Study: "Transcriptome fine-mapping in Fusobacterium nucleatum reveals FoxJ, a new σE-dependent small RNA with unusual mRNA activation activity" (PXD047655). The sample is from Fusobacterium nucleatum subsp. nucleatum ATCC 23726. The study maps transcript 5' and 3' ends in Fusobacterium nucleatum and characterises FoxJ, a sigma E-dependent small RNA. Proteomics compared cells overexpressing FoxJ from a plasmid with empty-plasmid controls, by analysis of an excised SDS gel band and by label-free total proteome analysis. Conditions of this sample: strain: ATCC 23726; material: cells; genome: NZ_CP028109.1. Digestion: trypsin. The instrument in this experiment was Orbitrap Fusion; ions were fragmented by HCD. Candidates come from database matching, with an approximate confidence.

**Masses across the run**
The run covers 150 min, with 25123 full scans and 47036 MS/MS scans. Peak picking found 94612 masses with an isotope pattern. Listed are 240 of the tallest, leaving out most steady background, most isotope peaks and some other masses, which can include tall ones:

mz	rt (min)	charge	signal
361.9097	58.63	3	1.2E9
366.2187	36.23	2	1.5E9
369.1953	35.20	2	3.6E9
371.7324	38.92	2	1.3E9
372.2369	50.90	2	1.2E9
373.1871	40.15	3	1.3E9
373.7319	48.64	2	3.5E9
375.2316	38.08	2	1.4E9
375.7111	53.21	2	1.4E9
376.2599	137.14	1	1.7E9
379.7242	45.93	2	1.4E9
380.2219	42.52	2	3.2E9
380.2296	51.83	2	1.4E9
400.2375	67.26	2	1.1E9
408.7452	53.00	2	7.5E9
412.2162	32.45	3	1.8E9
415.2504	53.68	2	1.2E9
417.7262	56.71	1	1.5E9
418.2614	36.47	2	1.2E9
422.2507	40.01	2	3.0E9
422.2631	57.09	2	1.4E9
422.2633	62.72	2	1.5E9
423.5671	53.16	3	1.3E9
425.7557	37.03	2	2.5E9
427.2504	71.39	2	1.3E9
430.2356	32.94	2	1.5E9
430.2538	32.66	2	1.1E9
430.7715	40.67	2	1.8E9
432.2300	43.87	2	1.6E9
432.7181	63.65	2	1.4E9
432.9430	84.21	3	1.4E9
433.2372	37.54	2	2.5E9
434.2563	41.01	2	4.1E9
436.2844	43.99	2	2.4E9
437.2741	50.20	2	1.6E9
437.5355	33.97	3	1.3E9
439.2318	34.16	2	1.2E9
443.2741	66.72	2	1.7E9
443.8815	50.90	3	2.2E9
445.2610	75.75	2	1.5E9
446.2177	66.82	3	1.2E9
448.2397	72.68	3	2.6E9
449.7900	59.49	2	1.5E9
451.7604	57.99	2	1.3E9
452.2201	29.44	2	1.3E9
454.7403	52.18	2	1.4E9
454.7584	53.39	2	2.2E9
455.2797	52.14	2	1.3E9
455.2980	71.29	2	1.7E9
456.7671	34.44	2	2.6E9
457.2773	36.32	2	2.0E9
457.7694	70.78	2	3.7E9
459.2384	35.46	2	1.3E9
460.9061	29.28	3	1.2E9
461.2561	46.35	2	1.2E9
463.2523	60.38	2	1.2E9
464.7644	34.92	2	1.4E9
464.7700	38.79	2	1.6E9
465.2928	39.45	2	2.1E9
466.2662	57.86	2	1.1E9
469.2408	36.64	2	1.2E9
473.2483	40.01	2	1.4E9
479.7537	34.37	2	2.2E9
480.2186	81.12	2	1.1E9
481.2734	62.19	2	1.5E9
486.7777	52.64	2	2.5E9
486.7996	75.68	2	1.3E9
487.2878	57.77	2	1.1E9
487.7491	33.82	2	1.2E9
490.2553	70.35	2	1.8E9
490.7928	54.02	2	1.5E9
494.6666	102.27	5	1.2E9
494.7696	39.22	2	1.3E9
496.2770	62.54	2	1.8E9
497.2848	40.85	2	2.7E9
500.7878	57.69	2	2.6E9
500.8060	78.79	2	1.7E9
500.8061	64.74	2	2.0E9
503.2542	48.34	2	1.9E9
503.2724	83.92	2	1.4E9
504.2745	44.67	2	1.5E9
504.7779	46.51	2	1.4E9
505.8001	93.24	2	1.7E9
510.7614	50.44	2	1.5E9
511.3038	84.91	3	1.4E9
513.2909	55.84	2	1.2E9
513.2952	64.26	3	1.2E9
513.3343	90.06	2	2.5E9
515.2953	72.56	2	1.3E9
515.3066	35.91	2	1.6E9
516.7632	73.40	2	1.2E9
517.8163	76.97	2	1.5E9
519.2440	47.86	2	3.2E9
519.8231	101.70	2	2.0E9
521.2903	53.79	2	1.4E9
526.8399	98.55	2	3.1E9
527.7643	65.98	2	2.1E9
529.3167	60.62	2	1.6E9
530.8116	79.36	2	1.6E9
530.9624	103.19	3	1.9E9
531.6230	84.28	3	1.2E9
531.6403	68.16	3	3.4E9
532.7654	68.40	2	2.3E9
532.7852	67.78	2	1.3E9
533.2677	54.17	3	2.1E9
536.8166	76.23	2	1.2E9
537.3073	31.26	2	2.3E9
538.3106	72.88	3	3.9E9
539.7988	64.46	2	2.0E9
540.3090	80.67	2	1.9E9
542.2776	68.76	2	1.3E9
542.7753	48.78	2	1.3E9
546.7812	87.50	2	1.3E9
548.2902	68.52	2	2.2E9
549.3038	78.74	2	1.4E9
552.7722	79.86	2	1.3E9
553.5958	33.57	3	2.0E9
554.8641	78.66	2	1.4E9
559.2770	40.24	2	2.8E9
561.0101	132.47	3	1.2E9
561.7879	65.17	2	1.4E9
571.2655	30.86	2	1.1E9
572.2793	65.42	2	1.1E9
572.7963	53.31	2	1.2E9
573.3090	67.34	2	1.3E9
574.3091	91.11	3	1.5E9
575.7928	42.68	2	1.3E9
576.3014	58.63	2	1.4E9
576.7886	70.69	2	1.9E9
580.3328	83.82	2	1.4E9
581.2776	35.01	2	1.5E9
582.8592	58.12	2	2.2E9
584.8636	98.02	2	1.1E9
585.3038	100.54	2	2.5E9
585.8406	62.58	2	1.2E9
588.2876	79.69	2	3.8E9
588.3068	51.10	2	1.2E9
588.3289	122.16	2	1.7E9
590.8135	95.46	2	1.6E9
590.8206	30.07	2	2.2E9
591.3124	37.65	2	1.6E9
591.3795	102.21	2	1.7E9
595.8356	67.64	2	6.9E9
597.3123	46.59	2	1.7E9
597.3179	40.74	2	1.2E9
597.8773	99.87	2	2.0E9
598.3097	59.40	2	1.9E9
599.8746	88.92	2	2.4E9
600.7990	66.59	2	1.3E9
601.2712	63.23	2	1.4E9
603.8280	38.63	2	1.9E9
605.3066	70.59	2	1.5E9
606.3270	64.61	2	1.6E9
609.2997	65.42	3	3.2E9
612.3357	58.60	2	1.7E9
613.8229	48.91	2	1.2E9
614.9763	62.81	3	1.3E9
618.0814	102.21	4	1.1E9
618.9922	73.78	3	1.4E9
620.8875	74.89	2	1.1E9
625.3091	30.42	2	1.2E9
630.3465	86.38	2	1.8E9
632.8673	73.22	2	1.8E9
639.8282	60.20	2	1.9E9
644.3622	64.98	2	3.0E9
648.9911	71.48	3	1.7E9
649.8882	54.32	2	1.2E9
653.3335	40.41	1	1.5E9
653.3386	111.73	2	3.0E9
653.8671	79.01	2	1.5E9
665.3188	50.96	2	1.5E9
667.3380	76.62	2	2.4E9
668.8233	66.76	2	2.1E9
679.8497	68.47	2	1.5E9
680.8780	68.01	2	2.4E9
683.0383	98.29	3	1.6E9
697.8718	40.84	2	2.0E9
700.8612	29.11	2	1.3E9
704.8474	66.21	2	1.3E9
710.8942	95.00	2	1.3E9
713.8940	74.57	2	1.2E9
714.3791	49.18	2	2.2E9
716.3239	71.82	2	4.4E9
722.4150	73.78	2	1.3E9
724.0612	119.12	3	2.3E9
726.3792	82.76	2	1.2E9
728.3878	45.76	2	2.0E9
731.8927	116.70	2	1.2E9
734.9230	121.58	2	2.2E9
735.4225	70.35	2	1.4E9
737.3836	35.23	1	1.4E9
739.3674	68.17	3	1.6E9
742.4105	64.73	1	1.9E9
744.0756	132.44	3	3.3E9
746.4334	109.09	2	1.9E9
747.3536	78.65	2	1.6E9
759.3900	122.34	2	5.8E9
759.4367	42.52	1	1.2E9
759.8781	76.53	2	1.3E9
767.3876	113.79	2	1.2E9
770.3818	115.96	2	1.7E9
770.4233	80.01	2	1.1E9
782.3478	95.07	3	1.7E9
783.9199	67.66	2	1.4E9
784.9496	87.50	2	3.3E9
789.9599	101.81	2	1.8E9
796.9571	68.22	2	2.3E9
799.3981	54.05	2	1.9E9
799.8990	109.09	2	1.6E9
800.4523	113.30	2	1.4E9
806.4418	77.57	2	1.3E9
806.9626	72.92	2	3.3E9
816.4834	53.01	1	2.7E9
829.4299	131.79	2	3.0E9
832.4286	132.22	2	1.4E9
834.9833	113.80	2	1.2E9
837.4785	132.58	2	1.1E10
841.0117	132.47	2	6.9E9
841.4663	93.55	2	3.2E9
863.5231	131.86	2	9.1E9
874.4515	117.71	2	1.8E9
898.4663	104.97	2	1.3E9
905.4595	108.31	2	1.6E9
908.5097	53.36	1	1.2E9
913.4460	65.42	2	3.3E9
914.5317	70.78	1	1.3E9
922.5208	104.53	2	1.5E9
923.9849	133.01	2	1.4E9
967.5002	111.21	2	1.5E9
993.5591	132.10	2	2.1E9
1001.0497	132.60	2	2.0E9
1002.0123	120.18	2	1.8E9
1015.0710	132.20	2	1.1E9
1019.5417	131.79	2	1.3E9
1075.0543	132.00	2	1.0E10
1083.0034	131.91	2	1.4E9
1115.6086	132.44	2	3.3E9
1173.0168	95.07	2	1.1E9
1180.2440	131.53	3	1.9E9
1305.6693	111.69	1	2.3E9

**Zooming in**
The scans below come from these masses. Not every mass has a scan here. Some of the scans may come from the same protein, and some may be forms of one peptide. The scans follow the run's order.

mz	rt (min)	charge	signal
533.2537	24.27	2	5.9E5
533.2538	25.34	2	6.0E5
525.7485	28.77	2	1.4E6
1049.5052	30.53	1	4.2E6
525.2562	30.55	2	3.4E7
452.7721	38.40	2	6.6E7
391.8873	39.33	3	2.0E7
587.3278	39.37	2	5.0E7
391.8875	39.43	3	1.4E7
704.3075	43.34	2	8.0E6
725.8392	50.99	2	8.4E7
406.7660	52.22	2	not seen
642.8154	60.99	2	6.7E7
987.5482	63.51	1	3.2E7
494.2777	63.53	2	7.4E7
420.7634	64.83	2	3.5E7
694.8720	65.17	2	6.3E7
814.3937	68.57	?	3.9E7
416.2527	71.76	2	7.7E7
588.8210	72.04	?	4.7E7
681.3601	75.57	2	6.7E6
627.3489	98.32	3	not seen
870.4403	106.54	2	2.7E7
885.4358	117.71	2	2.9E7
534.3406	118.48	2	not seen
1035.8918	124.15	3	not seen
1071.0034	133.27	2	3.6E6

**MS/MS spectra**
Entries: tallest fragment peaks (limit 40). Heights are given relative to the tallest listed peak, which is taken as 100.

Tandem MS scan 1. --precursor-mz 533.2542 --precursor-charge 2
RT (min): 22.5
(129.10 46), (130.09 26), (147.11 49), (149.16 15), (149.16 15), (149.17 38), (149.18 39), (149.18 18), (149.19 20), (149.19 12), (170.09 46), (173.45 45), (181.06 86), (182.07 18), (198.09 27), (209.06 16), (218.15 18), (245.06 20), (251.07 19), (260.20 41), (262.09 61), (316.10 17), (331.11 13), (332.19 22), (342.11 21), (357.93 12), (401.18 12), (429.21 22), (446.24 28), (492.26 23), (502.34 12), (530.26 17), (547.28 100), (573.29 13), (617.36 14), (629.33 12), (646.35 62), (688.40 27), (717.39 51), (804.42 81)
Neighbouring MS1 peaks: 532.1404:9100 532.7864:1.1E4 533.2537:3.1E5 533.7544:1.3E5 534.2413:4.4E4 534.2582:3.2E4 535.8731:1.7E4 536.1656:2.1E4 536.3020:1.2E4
Fragment matches:
- 547.28: y5+
- 804.42: y8+
- 646.35: y6+
- 262.09: b2+
- 717.39: y7+
- 147.11: y1+
- 129.10: y1-H2O+
- 446.24: y4+
- 198.09: b2-CH4SO+
- 130.09: y1-NH3+
- 429.21: y4-NH3+
- 332.19: y3+
- 245.06: b2-NH3+
- 218.15: y2+
- 530.26: y5-NH3+
- 331.11: b3-H2O+
- 629.33: y6-NH3+
- 401.18: int(TNNA)
Suggested sequence: NM[+15.9949]SAVTNNAK (prob. 99%)
Protein: Lipoprotein (HMPREF0397_1348, D5RDR3)

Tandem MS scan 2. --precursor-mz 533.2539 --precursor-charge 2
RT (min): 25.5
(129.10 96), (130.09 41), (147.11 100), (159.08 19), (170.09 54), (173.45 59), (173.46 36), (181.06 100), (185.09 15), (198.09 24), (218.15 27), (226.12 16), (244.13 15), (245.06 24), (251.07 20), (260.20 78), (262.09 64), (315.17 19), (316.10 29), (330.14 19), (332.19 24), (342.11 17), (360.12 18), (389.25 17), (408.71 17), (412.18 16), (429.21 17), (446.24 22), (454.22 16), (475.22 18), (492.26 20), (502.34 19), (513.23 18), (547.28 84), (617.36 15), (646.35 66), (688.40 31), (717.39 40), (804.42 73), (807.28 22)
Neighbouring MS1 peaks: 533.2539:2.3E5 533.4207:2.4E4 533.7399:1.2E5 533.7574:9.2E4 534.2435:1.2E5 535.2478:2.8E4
Same precursor as scan 1, but 3 min later. Recurring here: scan 1's y1+, y2+, y3+, y4+, y5+, y6+, y7+ and y8+.
Fragment matches:
- 147.11: y1+
- 129.10: y1-H2O+
- 547.28: y5+
- 804.42: y8+
- 646.35: y6+
- 262.09: b2+
- 130.09: y1-NH3+
- 717.39: y7+
- 218.15: y2+
- 198.09: b2-CH4SO+
- 332.19: y3+
- 245.06: b2-NH3+
- 446.24: y4+
- 159.08: int(SA)
- 315.17: y3-NH3+
- 330.14: int(TNN)
- 429.21: y4-NH3+
Suggested sequence: NM[+15.9949]SAVTNNAK (prob. 99%)
Protein: Lipoprotein (HMPREF0397_1348, D5RDR3)

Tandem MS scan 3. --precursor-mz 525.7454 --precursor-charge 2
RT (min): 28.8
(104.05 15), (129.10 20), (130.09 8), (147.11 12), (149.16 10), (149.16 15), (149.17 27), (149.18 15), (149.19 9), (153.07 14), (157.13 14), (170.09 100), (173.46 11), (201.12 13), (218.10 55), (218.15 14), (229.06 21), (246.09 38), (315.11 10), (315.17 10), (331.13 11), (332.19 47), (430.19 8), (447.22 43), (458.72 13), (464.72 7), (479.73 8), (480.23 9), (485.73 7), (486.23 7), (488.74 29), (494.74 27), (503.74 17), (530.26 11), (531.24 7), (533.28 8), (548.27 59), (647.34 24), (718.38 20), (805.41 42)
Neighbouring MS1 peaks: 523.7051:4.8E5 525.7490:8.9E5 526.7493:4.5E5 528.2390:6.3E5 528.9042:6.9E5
Against scan 2, the neutral mass is about 15.02 Da lighter. The peaks in common include that scan's y1+, y2+ and y3+.
Fragment matches:
- 548.27: y5+
- 218.10: a2+
- 332.19: y3+
- 447.22: y4+
- 805.41: y8+
- 246.09: b2+
- 647.34: y6+
- 229.06: b2-NH3+
- 129.10: y1-H2O+
- 718.38: y7+
- 104.05: M immonium
- 218.15: y2+
- 201.12: y2-NH3+
- 147.11: y1+
- 530.26: y5-H2O+
- 331.13: int(TN[+0.9840]N)
- 315.17: y3-NH3+
- 315.11: b3-H2O+
- 430.19: y4-NH3+
- 130.09: y1-NH3+
- 531.24: y5-NH3+
Suggested sequence: NMSAVTN[+0.9840]NAK (prob. 85%) / NMSAVTNN[+0.9840]AK (prob. 10%)
The doubt is over which residue is modified.
Protein: Lipoprotein (HMPREF0397_1348, D5RDR3)

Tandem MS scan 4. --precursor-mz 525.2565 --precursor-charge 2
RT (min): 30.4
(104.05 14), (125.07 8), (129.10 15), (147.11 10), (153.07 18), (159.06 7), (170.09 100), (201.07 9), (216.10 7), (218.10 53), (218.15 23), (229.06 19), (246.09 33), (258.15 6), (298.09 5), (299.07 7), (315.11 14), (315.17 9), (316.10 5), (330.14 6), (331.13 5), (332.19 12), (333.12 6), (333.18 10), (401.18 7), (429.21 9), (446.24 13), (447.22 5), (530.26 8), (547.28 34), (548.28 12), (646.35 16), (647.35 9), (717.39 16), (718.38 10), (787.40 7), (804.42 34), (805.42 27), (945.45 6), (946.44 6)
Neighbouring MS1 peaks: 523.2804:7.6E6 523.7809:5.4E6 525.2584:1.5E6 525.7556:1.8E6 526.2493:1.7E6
Relative to scan 3, the neutral mass is about 0.98 Da lighter. The peaks in common include that scan's b2+, y1+, y2+ and y3+. Moved by the same mass: scan 3's y4+ to 446.24, y5+ to 547.28, y6+ to 646.35, y7+ to 717.39, y8+ to 804.42.
Fragment matches:
- 218.10: a2+
- 804.42: y8+
- 547.28: y5+
- 246.09: b2+
- 218.15: y2+
- 229.06: b2-NH3+
- 646.35: y6+
- 717.39: y7+
- 129.10: y1-H2O+
- 104.05: M immonium
- 315.11: b3-H2O+
- 446.24: y4+
- 332.19: y3+
- 147.11: y1+
- 429.21: y4-NH3+
- 315.17: y3-NH3+
- 530.26: y5-NH3+
- 401.18: int(TNNA)
- 787.40: y8-NH3+
- 216.10: int(TN)
- 258.15: int(SAV)
- 330.14: int(TNN)
- 333.12: b3+
- 316.10: b3-NH3+
Suggested sequence: NMSAVTNNAK (prob. 99%)
Protein: Lipoprotein (HMPREF0397_1348, D5RDR3)

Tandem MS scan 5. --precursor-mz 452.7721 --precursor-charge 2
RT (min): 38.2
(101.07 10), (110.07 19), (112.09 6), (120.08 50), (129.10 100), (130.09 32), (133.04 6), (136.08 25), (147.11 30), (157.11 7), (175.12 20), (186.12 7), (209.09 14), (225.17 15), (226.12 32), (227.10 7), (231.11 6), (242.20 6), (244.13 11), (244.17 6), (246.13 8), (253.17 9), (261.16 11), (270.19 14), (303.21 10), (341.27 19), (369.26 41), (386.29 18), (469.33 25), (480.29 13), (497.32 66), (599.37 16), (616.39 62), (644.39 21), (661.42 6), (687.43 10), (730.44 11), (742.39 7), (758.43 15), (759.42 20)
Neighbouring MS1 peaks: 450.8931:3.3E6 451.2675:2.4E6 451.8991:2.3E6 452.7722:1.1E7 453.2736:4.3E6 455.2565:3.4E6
Fragment matches:
- 129.10: y1-H2O+
- 497.32: b4+
- 616.39: a5+
- 120.08: F immonium
- 369.26: b3+
- 130.09: y1-NH3+
- 147.11: y1+
- 469.33: a4+
- 644.39: b5+
- 341.27: a3+
- 758.43: b6+
- 270.19: b2+
- 480.29: b4-NH3+
- 261.16: y2+
- 244.13: y2-NH3+
- 730.44: a6+
- 101.07: Q immonium
- 253.17: b2-NH3+
- 242.20: a2+
- 112.09: R-NH3 immonium
Suggested sequence: RLVQFNK (prob. 99%)
Protein: a variant or close relative of Glucosamine-6-phosphate deaminase (nagB, Q8REG1)

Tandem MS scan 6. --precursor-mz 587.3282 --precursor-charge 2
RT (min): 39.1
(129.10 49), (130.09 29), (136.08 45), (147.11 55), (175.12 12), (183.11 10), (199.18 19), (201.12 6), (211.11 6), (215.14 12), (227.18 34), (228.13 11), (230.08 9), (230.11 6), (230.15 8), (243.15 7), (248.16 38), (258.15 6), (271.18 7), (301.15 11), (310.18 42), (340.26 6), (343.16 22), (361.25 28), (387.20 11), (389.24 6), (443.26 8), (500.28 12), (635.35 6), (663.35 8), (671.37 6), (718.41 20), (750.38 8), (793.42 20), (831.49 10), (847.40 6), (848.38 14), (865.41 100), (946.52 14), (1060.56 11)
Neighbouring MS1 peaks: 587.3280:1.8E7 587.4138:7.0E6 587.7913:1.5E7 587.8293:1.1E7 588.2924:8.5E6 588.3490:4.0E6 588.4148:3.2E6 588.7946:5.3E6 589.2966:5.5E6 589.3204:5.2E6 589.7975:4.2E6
Fragment matches:
- 147.11: y1+
- 129.10: y1-H2O+
- 130.09: y1-NH3+
- 343.16: b3+
- 718.41: y6+
- 946.52: y8+
- 1060.56: y9+
- 228.13: b2+
- 831.49: y7+
- 443.26: int(LSNK)
- 389.24: y3+
- 211.11: b2-NH3+
- 258.15: y2-H2O+
Suggested sequence: INDLSNKIEK (prob. 99%)
Protein: Lipoprotein (HMPREF0397_1348, D5RDR3)
Likely also present: RTEIYSDYK [z=2] - y2+ 310.18, b3+ 387.20, b4+ 500.28, b5+ 663.35, b6+ 750.38, b7+ 865.41

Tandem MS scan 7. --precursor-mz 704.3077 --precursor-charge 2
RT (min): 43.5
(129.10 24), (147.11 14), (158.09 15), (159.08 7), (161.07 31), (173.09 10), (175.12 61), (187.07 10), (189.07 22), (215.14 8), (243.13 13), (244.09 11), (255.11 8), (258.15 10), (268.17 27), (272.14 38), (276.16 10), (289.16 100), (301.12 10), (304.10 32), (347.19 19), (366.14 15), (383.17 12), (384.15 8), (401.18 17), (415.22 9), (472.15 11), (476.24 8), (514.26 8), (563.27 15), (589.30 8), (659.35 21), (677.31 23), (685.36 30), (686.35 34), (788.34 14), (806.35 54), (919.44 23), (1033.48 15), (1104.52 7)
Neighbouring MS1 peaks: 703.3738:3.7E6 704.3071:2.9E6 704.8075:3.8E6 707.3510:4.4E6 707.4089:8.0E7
Fragment matches:
- 806.35: y7+
- 304.10: b3+
- 161.07: a2+
- 129.10: y1-H2O+
- 677.31: y6+
- 919.44: y8+
- 189.07: b2+
- 347.19: y3+
- 563.27: y5+
- 1033.48: y9+
- 788.34: y7-H2O+
- 147.11: y1+
- 472.15: b5-NH3+
- 258.15: y2-H2O+
- 276.16: y2+
- 301.12: int(DAN)
- 476.24: y4+
- 1104.52: y10+
Suggested sequence: GMDANIENSEAEK (prob. 99%)
Protein: Ankyrin repeat protein (HMPREF0397_0783, D5RC48)

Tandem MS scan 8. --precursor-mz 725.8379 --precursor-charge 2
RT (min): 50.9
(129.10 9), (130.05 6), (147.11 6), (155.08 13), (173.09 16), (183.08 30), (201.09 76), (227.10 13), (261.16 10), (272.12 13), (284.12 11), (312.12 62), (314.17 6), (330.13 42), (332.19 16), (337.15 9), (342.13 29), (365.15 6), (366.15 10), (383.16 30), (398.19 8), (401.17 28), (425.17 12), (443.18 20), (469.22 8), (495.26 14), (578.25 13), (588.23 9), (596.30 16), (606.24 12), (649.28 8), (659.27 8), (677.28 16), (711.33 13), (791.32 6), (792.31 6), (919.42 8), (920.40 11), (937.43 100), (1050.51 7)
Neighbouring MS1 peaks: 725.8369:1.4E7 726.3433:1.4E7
Fragment matches:
- 937.43: y8+
- 201.09: b2+
- 312.12: b3-H2O+
- 330.13: b3+
- 183.08: b2-H2O+
- 383.16: b4-H2O+
- 342.13: int(PED)
- 401.17: b4+
- 443.18: int(PEDT)
- 173.09: a2+
- 596.30: y5+
- 332.19: y3+
- 677.28: int(PEDTYA)
- 495.26: y4+
- 272.12: int(AEA)
- 227.10: int(PE)
- 711.33: y6+
- 606.24: int(PEDTY)
- 920.40: y8-NH3+
- 261.16: y2+
- 129.10: y1-H2O+
- 469.22: y8++
- 919.42: y8-H2O+
- 1050.51: y9+
- 147.11: y1+
- 314.17: int(EAI)
Suggested sequence: EAEAIPEDTYANK (prob. 99%)
Protein: Lipoprotein (HMPREF0397_1348, D5RDR3)

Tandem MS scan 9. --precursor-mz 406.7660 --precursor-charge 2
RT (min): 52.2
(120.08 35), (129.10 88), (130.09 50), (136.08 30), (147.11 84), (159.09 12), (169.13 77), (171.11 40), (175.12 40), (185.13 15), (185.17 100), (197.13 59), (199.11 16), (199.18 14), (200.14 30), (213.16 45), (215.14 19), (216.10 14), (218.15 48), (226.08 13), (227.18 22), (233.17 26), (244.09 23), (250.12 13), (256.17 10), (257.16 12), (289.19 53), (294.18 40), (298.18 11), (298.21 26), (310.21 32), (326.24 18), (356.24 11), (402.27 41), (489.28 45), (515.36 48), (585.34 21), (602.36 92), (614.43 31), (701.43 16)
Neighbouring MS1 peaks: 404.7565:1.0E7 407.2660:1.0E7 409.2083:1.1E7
Fragment matches:
- 129.10: y1-H2O+
- 147.11: y1+
- 289.19: y3+
- 130.09: y1-NH3+
- 515.36: y5+
- 218.15: y2+
- 402.27: y4+
- 171.11: a2+
- 310.21: int(PVI)
- 614.43: y6+
- 200.14: y2-H2O+
- 298.21: int(ILA)
- 326.24: int(VIL)
- 199.11: b2+
- 298.18: b3+
- 356.24: y7++
- 256.17: int(LAA)
Suggested sequence: TPVILAAK (prob. 99%)
Protein: Ankyrin repeat protein (HMPREF0397_0783, D5RC48)

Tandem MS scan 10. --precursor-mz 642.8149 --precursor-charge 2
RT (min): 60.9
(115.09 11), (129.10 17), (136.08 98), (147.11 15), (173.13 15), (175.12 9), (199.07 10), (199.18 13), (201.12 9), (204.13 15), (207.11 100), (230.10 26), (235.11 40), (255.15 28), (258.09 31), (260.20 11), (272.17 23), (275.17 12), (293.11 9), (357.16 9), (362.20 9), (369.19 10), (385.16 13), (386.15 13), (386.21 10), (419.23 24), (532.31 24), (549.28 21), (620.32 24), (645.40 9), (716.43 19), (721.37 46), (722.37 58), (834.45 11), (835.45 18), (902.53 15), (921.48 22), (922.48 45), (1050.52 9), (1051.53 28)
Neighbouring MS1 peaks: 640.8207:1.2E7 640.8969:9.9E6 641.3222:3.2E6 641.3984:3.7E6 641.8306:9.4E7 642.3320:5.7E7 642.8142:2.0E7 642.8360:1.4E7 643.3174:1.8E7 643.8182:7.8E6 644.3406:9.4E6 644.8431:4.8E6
Fragment matches:
- 207.11: a2+
- 136.08: Y immonium
- 721.37: y6+
- 235.11: b2+
- 255.15: y2-NH3+
- 620.32: y5+
- 272.17: y2+
- 921.48: y8+
- 549.28: y4+
- 173.13: int(SL-CO)
- 834.45: y7+
- 369.19: y3-NH3+
- 386.21: y3+
- 293.11: int(YE)
- 1050.52: y9+
- 175.12: y1+
- 201.12: int(SL)
Suggested sequence: AYESLTAYNPR (prob. 99%)
Protein: Lipoprotein (HMPREF0397_1348, D5RDR3)

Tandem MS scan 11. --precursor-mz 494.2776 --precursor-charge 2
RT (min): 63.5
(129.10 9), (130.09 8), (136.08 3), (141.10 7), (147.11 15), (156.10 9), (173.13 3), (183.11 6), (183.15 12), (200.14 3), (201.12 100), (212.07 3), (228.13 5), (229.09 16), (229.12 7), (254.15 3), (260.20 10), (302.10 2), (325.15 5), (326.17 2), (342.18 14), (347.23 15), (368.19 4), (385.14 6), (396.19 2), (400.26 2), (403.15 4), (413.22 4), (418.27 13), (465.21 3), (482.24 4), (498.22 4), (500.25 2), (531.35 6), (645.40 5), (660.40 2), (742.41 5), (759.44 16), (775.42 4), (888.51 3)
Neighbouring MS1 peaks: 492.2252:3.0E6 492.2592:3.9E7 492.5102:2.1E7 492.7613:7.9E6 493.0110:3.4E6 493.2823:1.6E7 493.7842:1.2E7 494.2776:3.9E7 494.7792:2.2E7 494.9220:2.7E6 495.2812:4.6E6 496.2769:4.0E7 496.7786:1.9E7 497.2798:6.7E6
Fragment matches:
- 201.12: a2+
- 759.44: y7+
- 229.09: int(NN)
- 347.23: y3+
- 147.11: y1+
- 342.18: int(INN)
- 418.27: y4+
- 260.20: y2+
- 129.10: y1-H2O+
- 130.09: y1-NH3+
- 229.12: b2+
- 531.35: y5+
- 228.13: int(IN)
- 742.41: y7-NH3+
- 325.15: b3-H2O+
- 645.40: y6+
- 413.22: int(NNLA)
- 200.14: int(IN-CO)
- 400.26: y4-H2O+
Suggested sequence: DINNLASIK (prob. 99%)
Protein: Lipoprotein (HMPREF0397_1348, D5RDR3)

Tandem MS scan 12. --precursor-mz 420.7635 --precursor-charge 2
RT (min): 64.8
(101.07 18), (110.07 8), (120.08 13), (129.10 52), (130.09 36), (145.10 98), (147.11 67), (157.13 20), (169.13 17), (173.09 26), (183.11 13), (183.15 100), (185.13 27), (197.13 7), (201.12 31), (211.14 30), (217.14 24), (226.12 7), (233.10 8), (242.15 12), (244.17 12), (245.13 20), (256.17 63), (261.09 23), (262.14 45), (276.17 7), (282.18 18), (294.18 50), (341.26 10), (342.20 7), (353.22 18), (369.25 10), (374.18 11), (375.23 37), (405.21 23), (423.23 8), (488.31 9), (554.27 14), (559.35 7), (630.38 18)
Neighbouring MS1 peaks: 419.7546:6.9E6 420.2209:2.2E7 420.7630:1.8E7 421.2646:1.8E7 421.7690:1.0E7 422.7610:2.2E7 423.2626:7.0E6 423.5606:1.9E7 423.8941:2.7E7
Fragment matches:
- 183.15: a2+
- 147.11: y1+
- 256.17: int(IAA)
- 129.10: y1-H2O+
- 262.14: y2+
- 375.23: y3+
- 130.09: y1-NH3+
- 211.14: b2+
- 353.22: b4+
- 282.18: b3+
- 630.38: y6+
- 369.25: int(IAAI)
- 488.31: y4+
- 342.20: int(ILD)
- 559.35: y5+
Suggested sequence: PIAAILDK (prob. 90%)
Protein: Rubredoxin (bcd, D5RDA0)

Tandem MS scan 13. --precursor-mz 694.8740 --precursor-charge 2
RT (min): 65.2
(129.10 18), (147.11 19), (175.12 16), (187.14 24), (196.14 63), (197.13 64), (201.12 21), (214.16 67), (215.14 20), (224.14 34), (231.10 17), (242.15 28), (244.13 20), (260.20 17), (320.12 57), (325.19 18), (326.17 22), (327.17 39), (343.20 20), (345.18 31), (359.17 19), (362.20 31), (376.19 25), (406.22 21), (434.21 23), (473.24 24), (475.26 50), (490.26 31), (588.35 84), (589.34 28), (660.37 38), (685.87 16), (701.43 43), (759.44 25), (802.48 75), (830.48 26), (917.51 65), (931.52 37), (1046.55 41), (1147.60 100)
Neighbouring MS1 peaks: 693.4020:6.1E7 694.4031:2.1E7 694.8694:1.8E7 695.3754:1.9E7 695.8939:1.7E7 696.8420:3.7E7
Fragment matches:
- 1147.60: y10+
- 588.35: y5+
- 802.48: y7+
- 214.16: a2+
- 917.51: y8+
- 197.13: int(LT-H2O)
- 475.26: y4+
- 701.43: y6+
- 1046.55: y9+
- 224.14: b2-H2O+
- 242.15: b2+
- 376.19: y3+
- 187.14: int(LT-CO)
- 326.17: b3-NH3+
- 343.20: b3+
- 215.14: int(LT)
- 359.17: y3-NH3+
- 325.19: b3-H2O+
- 231.10: int(TE)
- 685.87: precursor-H2O++
- 175.12: y1+
Suggested sequence: QLTEDTIIVNSR (prob. 99%)
Protein: Glucosamine-6-phosphate deaminase (nagB, Q8REG1)
Likely also present: SGVTLTAVAVQNTK [z=2] - y1+ 147.11, b3+ 244.13, b4+ 345.18, y3+ 362.20, y4+ 490.26, y6+ 660.37, y7+ 759.44, y8+ 830.48, y9+ 931.52

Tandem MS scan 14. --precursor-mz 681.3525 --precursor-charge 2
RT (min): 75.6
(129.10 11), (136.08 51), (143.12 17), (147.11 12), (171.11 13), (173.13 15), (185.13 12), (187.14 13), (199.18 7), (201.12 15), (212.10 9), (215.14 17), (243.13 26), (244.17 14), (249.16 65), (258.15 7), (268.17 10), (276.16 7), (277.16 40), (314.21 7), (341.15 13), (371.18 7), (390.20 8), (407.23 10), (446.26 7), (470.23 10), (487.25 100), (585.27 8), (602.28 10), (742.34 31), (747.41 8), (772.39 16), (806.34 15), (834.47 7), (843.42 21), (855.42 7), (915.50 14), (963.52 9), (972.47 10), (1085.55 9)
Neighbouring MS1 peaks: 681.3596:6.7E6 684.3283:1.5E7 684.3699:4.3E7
Fragment matches:
- 487.25: y4+
- 249.16: a2+
- 136.08: Y immonium
- 277.16: b2+
- 243.13: int(LE)
- 843.42: y8+
- 215.14: int(LE-CO)
- 143.12: int(GL-CO)
- 772.39: y7+
- 341.15: int(PNE)
- 171.11: int(GL)
- 147.11: y1+
- 129.10: y1-H2O+
- 602.28: y5+
- 470.23: y4-NH3+
- 972.47: y9+
- 1085.55: y10+
- 212.10: int(PN)
- 390.20: y3+
- 258.15: y2-H2O+
- 276.16: y2+
Suggested sequence: YLLEAGLDPNEK (prob. 99%)
Protein: Ankyrin repeat protein (HMPREF0397_0783, D5RC48)

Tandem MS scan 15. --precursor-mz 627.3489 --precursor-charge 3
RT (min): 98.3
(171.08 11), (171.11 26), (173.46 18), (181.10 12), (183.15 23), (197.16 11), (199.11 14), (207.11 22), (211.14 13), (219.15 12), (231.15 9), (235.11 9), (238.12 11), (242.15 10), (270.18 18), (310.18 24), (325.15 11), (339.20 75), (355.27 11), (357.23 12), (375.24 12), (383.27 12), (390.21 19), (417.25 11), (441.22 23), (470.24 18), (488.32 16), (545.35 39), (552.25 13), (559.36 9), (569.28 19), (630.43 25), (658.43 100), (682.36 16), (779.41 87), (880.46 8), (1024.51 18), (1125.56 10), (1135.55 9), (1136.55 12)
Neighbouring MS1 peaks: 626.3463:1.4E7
Fragment matches:
- 658.43: b6+
- 779.41: y6+
- 339.20: int(PLQ)
- 545.35: b5+
- 171.11: int(LG)
- 630.43: a6+
- 310.18: y2+
- 441.22: y3+
- 183.15: int(LP-CO)
- 569.28: y4+
- 390.21: y6++
- 470.24: int(PLQM)
- 270.18: int(VLG)
- 1024.51: y9+
- 488.32: b4+
- 682.36: y5+
- 199.11: int(PT)
- 552.25: y4-NH3+
- 211.14: int(LP)
- 375.24: b3+
- 181.10: int(PT-H2O)
- 383.27: int(VLGL)
- 357.23: b3-H2O+
- 417.25: int(FVLG)
- 242.15: int(LQ)
- 1125.56: y10+
- 880.46: y7+
Suggested sequence: KFVLGLPTGSTPLQMYK (prob. 99%)
Protein: Glucosamine-6-phosphate deaminase (nagB, Q8REG1)

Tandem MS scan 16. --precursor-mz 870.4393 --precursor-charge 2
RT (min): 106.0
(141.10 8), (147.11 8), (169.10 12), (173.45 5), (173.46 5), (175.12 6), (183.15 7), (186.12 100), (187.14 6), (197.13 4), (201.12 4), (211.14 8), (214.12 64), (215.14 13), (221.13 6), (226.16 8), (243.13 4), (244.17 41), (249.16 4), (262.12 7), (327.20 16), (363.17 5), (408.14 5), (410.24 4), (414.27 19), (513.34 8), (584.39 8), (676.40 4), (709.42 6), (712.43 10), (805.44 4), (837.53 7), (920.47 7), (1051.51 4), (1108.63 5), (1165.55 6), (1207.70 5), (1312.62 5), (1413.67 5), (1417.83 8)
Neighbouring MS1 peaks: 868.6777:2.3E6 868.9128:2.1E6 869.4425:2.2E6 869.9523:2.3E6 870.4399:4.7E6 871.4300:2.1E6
Fragment matches:
- 186.12: a2+
- 214.12: b2+
- 244.17: y2+
- 414.27: y4+
- 327.20: b3+
- 215.14: int(IT)
- 211.14: int(LP)
- 147.11: y1+
- 513.34: y5+
- 226.16: y2-H2O+
- 183.15: int(LP-CO)
- 262.12: int(FN)
- 920.47: y8+
- 1165.55: y10+
- 187.14: int(IT-CO)
- 363.17: int(TFN)
- 1413.67: y12+
- 1312.62: y11+
- 408.14: int(DEY)
- 410.24: b4-H2O+
- 197.13: int(IT-H2O)
- 676.40: y6+
- 805.44: y7+
- 1051.51: y9+
Suggested sequence: NVITFNMDEYVGLPK (prob. 99%)
Protein: Glucosamine-6-phosphate deaminase (nagB, Q8REG1)

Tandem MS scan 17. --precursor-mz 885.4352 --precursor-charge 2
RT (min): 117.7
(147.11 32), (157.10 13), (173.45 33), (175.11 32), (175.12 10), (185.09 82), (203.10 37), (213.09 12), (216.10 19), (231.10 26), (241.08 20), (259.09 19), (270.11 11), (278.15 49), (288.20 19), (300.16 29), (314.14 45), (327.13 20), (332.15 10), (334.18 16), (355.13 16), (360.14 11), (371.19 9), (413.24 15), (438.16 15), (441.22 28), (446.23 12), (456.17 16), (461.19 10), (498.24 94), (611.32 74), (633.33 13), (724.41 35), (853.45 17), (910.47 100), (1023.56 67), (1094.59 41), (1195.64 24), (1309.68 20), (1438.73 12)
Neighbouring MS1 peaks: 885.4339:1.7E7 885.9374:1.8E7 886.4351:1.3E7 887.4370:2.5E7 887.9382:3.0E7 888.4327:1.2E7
Fragment matches:
- 910.47: y8+
- 498.24: y4+
- 185.09: b2-H2O+
- 611.32: y5+
- 1023.56: y9+
- 278.15: y2+
- 314.14: b3-H2O+
- 1094.59: y10+
- 203.10: b2+
- 724.41: y6+
- 175.11: a2+
- 147.11: y1+
- 300.16: int(LGE)
- 441.22: y3+
- 231.10: int(TE)
- 1195.64: y11+
- 241.08: int(EE-H2O)
- 1309.68: y12+
- 259.09: int(EE)
- 216.10: int(NT)
- 853.45: y7+
- 334.18: int(LGY)
- 413.24: int(LGEI)
- 213.09: int(TE-H2O)
- 1438.73: y13+
- 360.14: int(TEE)
- 332.15: b3+
- 461.19: b4+
- 371.19: int(ALGE)
Suggested sequence: TTEENTALGEILGYMK (prob. 99%)
Protein: Ankyrin repeat protein (HMPREF0397_0783, D5RC48)

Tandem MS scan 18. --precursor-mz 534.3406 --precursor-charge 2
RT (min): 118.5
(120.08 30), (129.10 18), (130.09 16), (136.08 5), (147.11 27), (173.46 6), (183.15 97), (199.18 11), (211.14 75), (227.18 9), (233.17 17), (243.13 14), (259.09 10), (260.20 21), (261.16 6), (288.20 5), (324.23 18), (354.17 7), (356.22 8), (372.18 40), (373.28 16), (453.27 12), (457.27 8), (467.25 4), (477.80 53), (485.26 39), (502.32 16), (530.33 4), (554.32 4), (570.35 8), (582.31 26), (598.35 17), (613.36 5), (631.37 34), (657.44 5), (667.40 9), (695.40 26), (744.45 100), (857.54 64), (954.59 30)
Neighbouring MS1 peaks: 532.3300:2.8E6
Fragment matches:
- 744.45: y6+
- 183.15: a2+
- 211.14: b2+
- 857.54: y7+
- 477.80: y8++
- 372.18: int(IEE)
- 485.26: int(LIEE)
- 631.37: y5+
- 954.59: y8+
- 147.11: y1+
- 582.31: int(PLIEE)
- 695.40: b6+
- 260.20: y2+
- 324.23: b3+
- 129.10: y1-H2O+
- 130.09: y1-NH3+
- 373.28: y3+
- 502.32: y4+
- 243.13: int(IE)
- 453.27: int(PLIE)
- 199.18: int(LI-CO)
- 259.09: int(EE)
- 227.18: int(LI)
- 667.40: a6+
- 356.22: int(LIE)
- 354.17: int(IEE-H2O)
- 613.36: y5-H2O+
Suggested sequence: IPLIEELLK (prob. 99%)
Protein: Ankyrin repeat protein (HMPREF0397_0783, D5RC48)

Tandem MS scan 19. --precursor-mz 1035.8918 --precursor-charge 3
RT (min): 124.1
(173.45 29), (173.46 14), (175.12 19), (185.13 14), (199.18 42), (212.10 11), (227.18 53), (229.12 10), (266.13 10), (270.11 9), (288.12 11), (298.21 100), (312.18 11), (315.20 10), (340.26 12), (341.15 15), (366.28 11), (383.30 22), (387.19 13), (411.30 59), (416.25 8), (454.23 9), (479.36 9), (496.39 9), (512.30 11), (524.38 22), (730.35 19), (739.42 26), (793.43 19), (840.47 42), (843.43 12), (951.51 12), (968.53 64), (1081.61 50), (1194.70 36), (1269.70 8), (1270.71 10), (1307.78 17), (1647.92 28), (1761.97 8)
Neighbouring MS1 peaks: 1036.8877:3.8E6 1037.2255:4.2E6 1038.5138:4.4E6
Fragment matches:
- 298.21: b3+
- 968.53: y9+
- 411.30: b4+
- 227.18: b2+
- 1081.61: y10+
- 840.47: y8+
- 199.18: a2+
- 1194.70: y11+
- 1647.92: y15+
- 739.42: y7+
- 524.38: b5+
- 383.30: a4+
- 175.12: y1+
- 1307.78: y12+
- 341.15: int(ENP)
- 185.13: int(IA)
- 340.26: int(LLL)
- 951.51: y9-NH3+
- 512.30: y4+
- 212.10: int(NP)
- 312.18: y2+
- 496.39: a5+
- 454.23: int(PNEL)
- 1761.97: y16+
Suggested sequence: IIALLLGNYDEENPNELLIQTGGLSLHR (prob. 99%)
Protein: Ankyrin repeat protein (HMPREF0397_0783, D5RC48)

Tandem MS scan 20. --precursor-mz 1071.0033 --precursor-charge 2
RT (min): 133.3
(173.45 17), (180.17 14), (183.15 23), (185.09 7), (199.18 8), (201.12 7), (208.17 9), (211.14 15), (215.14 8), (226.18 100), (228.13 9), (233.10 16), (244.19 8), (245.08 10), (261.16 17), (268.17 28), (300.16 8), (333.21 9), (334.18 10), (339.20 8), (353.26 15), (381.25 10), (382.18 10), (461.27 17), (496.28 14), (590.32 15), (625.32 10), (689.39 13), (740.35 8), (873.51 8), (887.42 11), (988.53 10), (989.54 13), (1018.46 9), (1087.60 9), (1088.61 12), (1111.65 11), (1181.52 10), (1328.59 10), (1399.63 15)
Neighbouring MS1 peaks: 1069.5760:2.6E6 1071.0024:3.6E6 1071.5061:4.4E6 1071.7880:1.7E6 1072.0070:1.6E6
Fragment matches:
- 233.10: a2+
- 1399.63: y11+
- 496.28: y4+
- 887.42: y7+
- 1328.59: y10+
- 1181.52: y9+
- 625.32: y5+
- 333.21: y3+
- 1018.46: y8+
- 740.35: y6+
Suggested sequence: EMTPLGIAFYMFDEYSVK (prob. 99%)
Protein: Ankyrin repeat protein (HMPREF0397_0783, D5RC48)

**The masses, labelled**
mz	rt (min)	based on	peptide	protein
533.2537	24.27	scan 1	NM[+15.9949]SAVTNNAK	Lipoprotein (D5RDR3)
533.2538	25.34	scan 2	NM[+15.9949]SAVTNNAK	Lipoprotein (D5RDR3)
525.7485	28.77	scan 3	NMSAVTN[+0.9840]NAK (site uncertain)	Lipoprotein (D5RDR3)
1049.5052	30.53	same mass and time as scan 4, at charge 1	NMSAVTNNAK	Lipoprotein (D5RDR3)
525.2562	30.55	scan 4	NMSAVTNNAK	Lipoprotein (D5RDR3)
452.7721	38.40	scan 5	RLVQFNK	a variant or close relative of nagB
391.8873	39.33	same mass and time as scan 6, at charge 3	INDLSNKIEK	Lipoprotein (D5RDR3)
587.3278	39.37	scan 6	INDLSNKIEK	Lipoprotein (D5RDR3)
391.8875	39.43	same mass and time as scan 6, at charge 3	INDLSNKIEK	Lipoprotein (D5RDR3)
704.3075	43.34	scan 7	GMDANIENSEAEK	Ankyrin repeat protein (D5RC48)
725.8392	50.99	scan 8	EAEAIPEDTYANK	Lipoprotein (D5RDR3)
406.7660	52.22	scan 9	TPVILAAK	Ankyrin repeat protein (D5RC48)
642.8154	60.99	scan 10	AYESLTAYNPR	Lipoprotein (D5RDR3)
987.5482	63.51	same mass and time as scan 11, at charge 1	DINNLASIK	Lipoprotein (D5RDR3)
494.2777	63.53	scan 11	DINNLASIK	Lipoprotein (D5RDR3)
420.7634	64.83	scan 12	PIAAILDK	bcd
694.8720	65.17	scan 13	QLTEDTIIVNSR	nagB
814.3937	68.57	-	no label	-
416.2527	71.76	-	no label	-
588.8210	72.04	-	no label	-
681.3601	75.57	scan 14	YLLEAGLDPNEK	Ankyrin repeat protein (D5RC48)
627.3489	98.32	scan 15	KFVLGLPTGSTPLQMYK	nagB
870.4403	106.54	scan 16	NVITFNMDEYVGLPK	nagB
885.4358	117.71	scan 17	TTEENTALGEILGYMK	Ankyrin repeat protein (D5RC48)
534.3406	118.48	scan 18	IPLIEELLK	Ankyrin repeat protein (D5RC48)
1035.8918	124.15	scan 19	IIALLLGNYDEENPNELLIQTGGLSLHR	Ankyrin repeat protein (D5RC48)
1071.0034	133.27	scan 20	EMTPLGIAFYMFDEYSVK	Ankyrin repeat protein (D5RC48)

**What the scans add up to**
- Scans 1, 2, 3, 4, 6, 8, 10 and 11: 5 peptides of Lipoprotein (HMPREF0397_1348, D5RDR3). These scans cover residues 51-60, 70-82, 88-98, 107-116 and 287-295 of its 295 residues.
- Scans 5, 13, 15 and 16: 4 peptides of Glucosamine-6-phosphate deaminase (nagB, Q8REG1) or of its close relatives.
- Scans 7, 9, 14, 17, 18, 19 and 20: 7 peptides of Ankyrin repeat protein (HMPREF0397_0783, D5RC48). These scans cover residues 62-74, 115-122, 174-185, 204-231, 264-281, 294-309 and 318-326 of its 484 residues.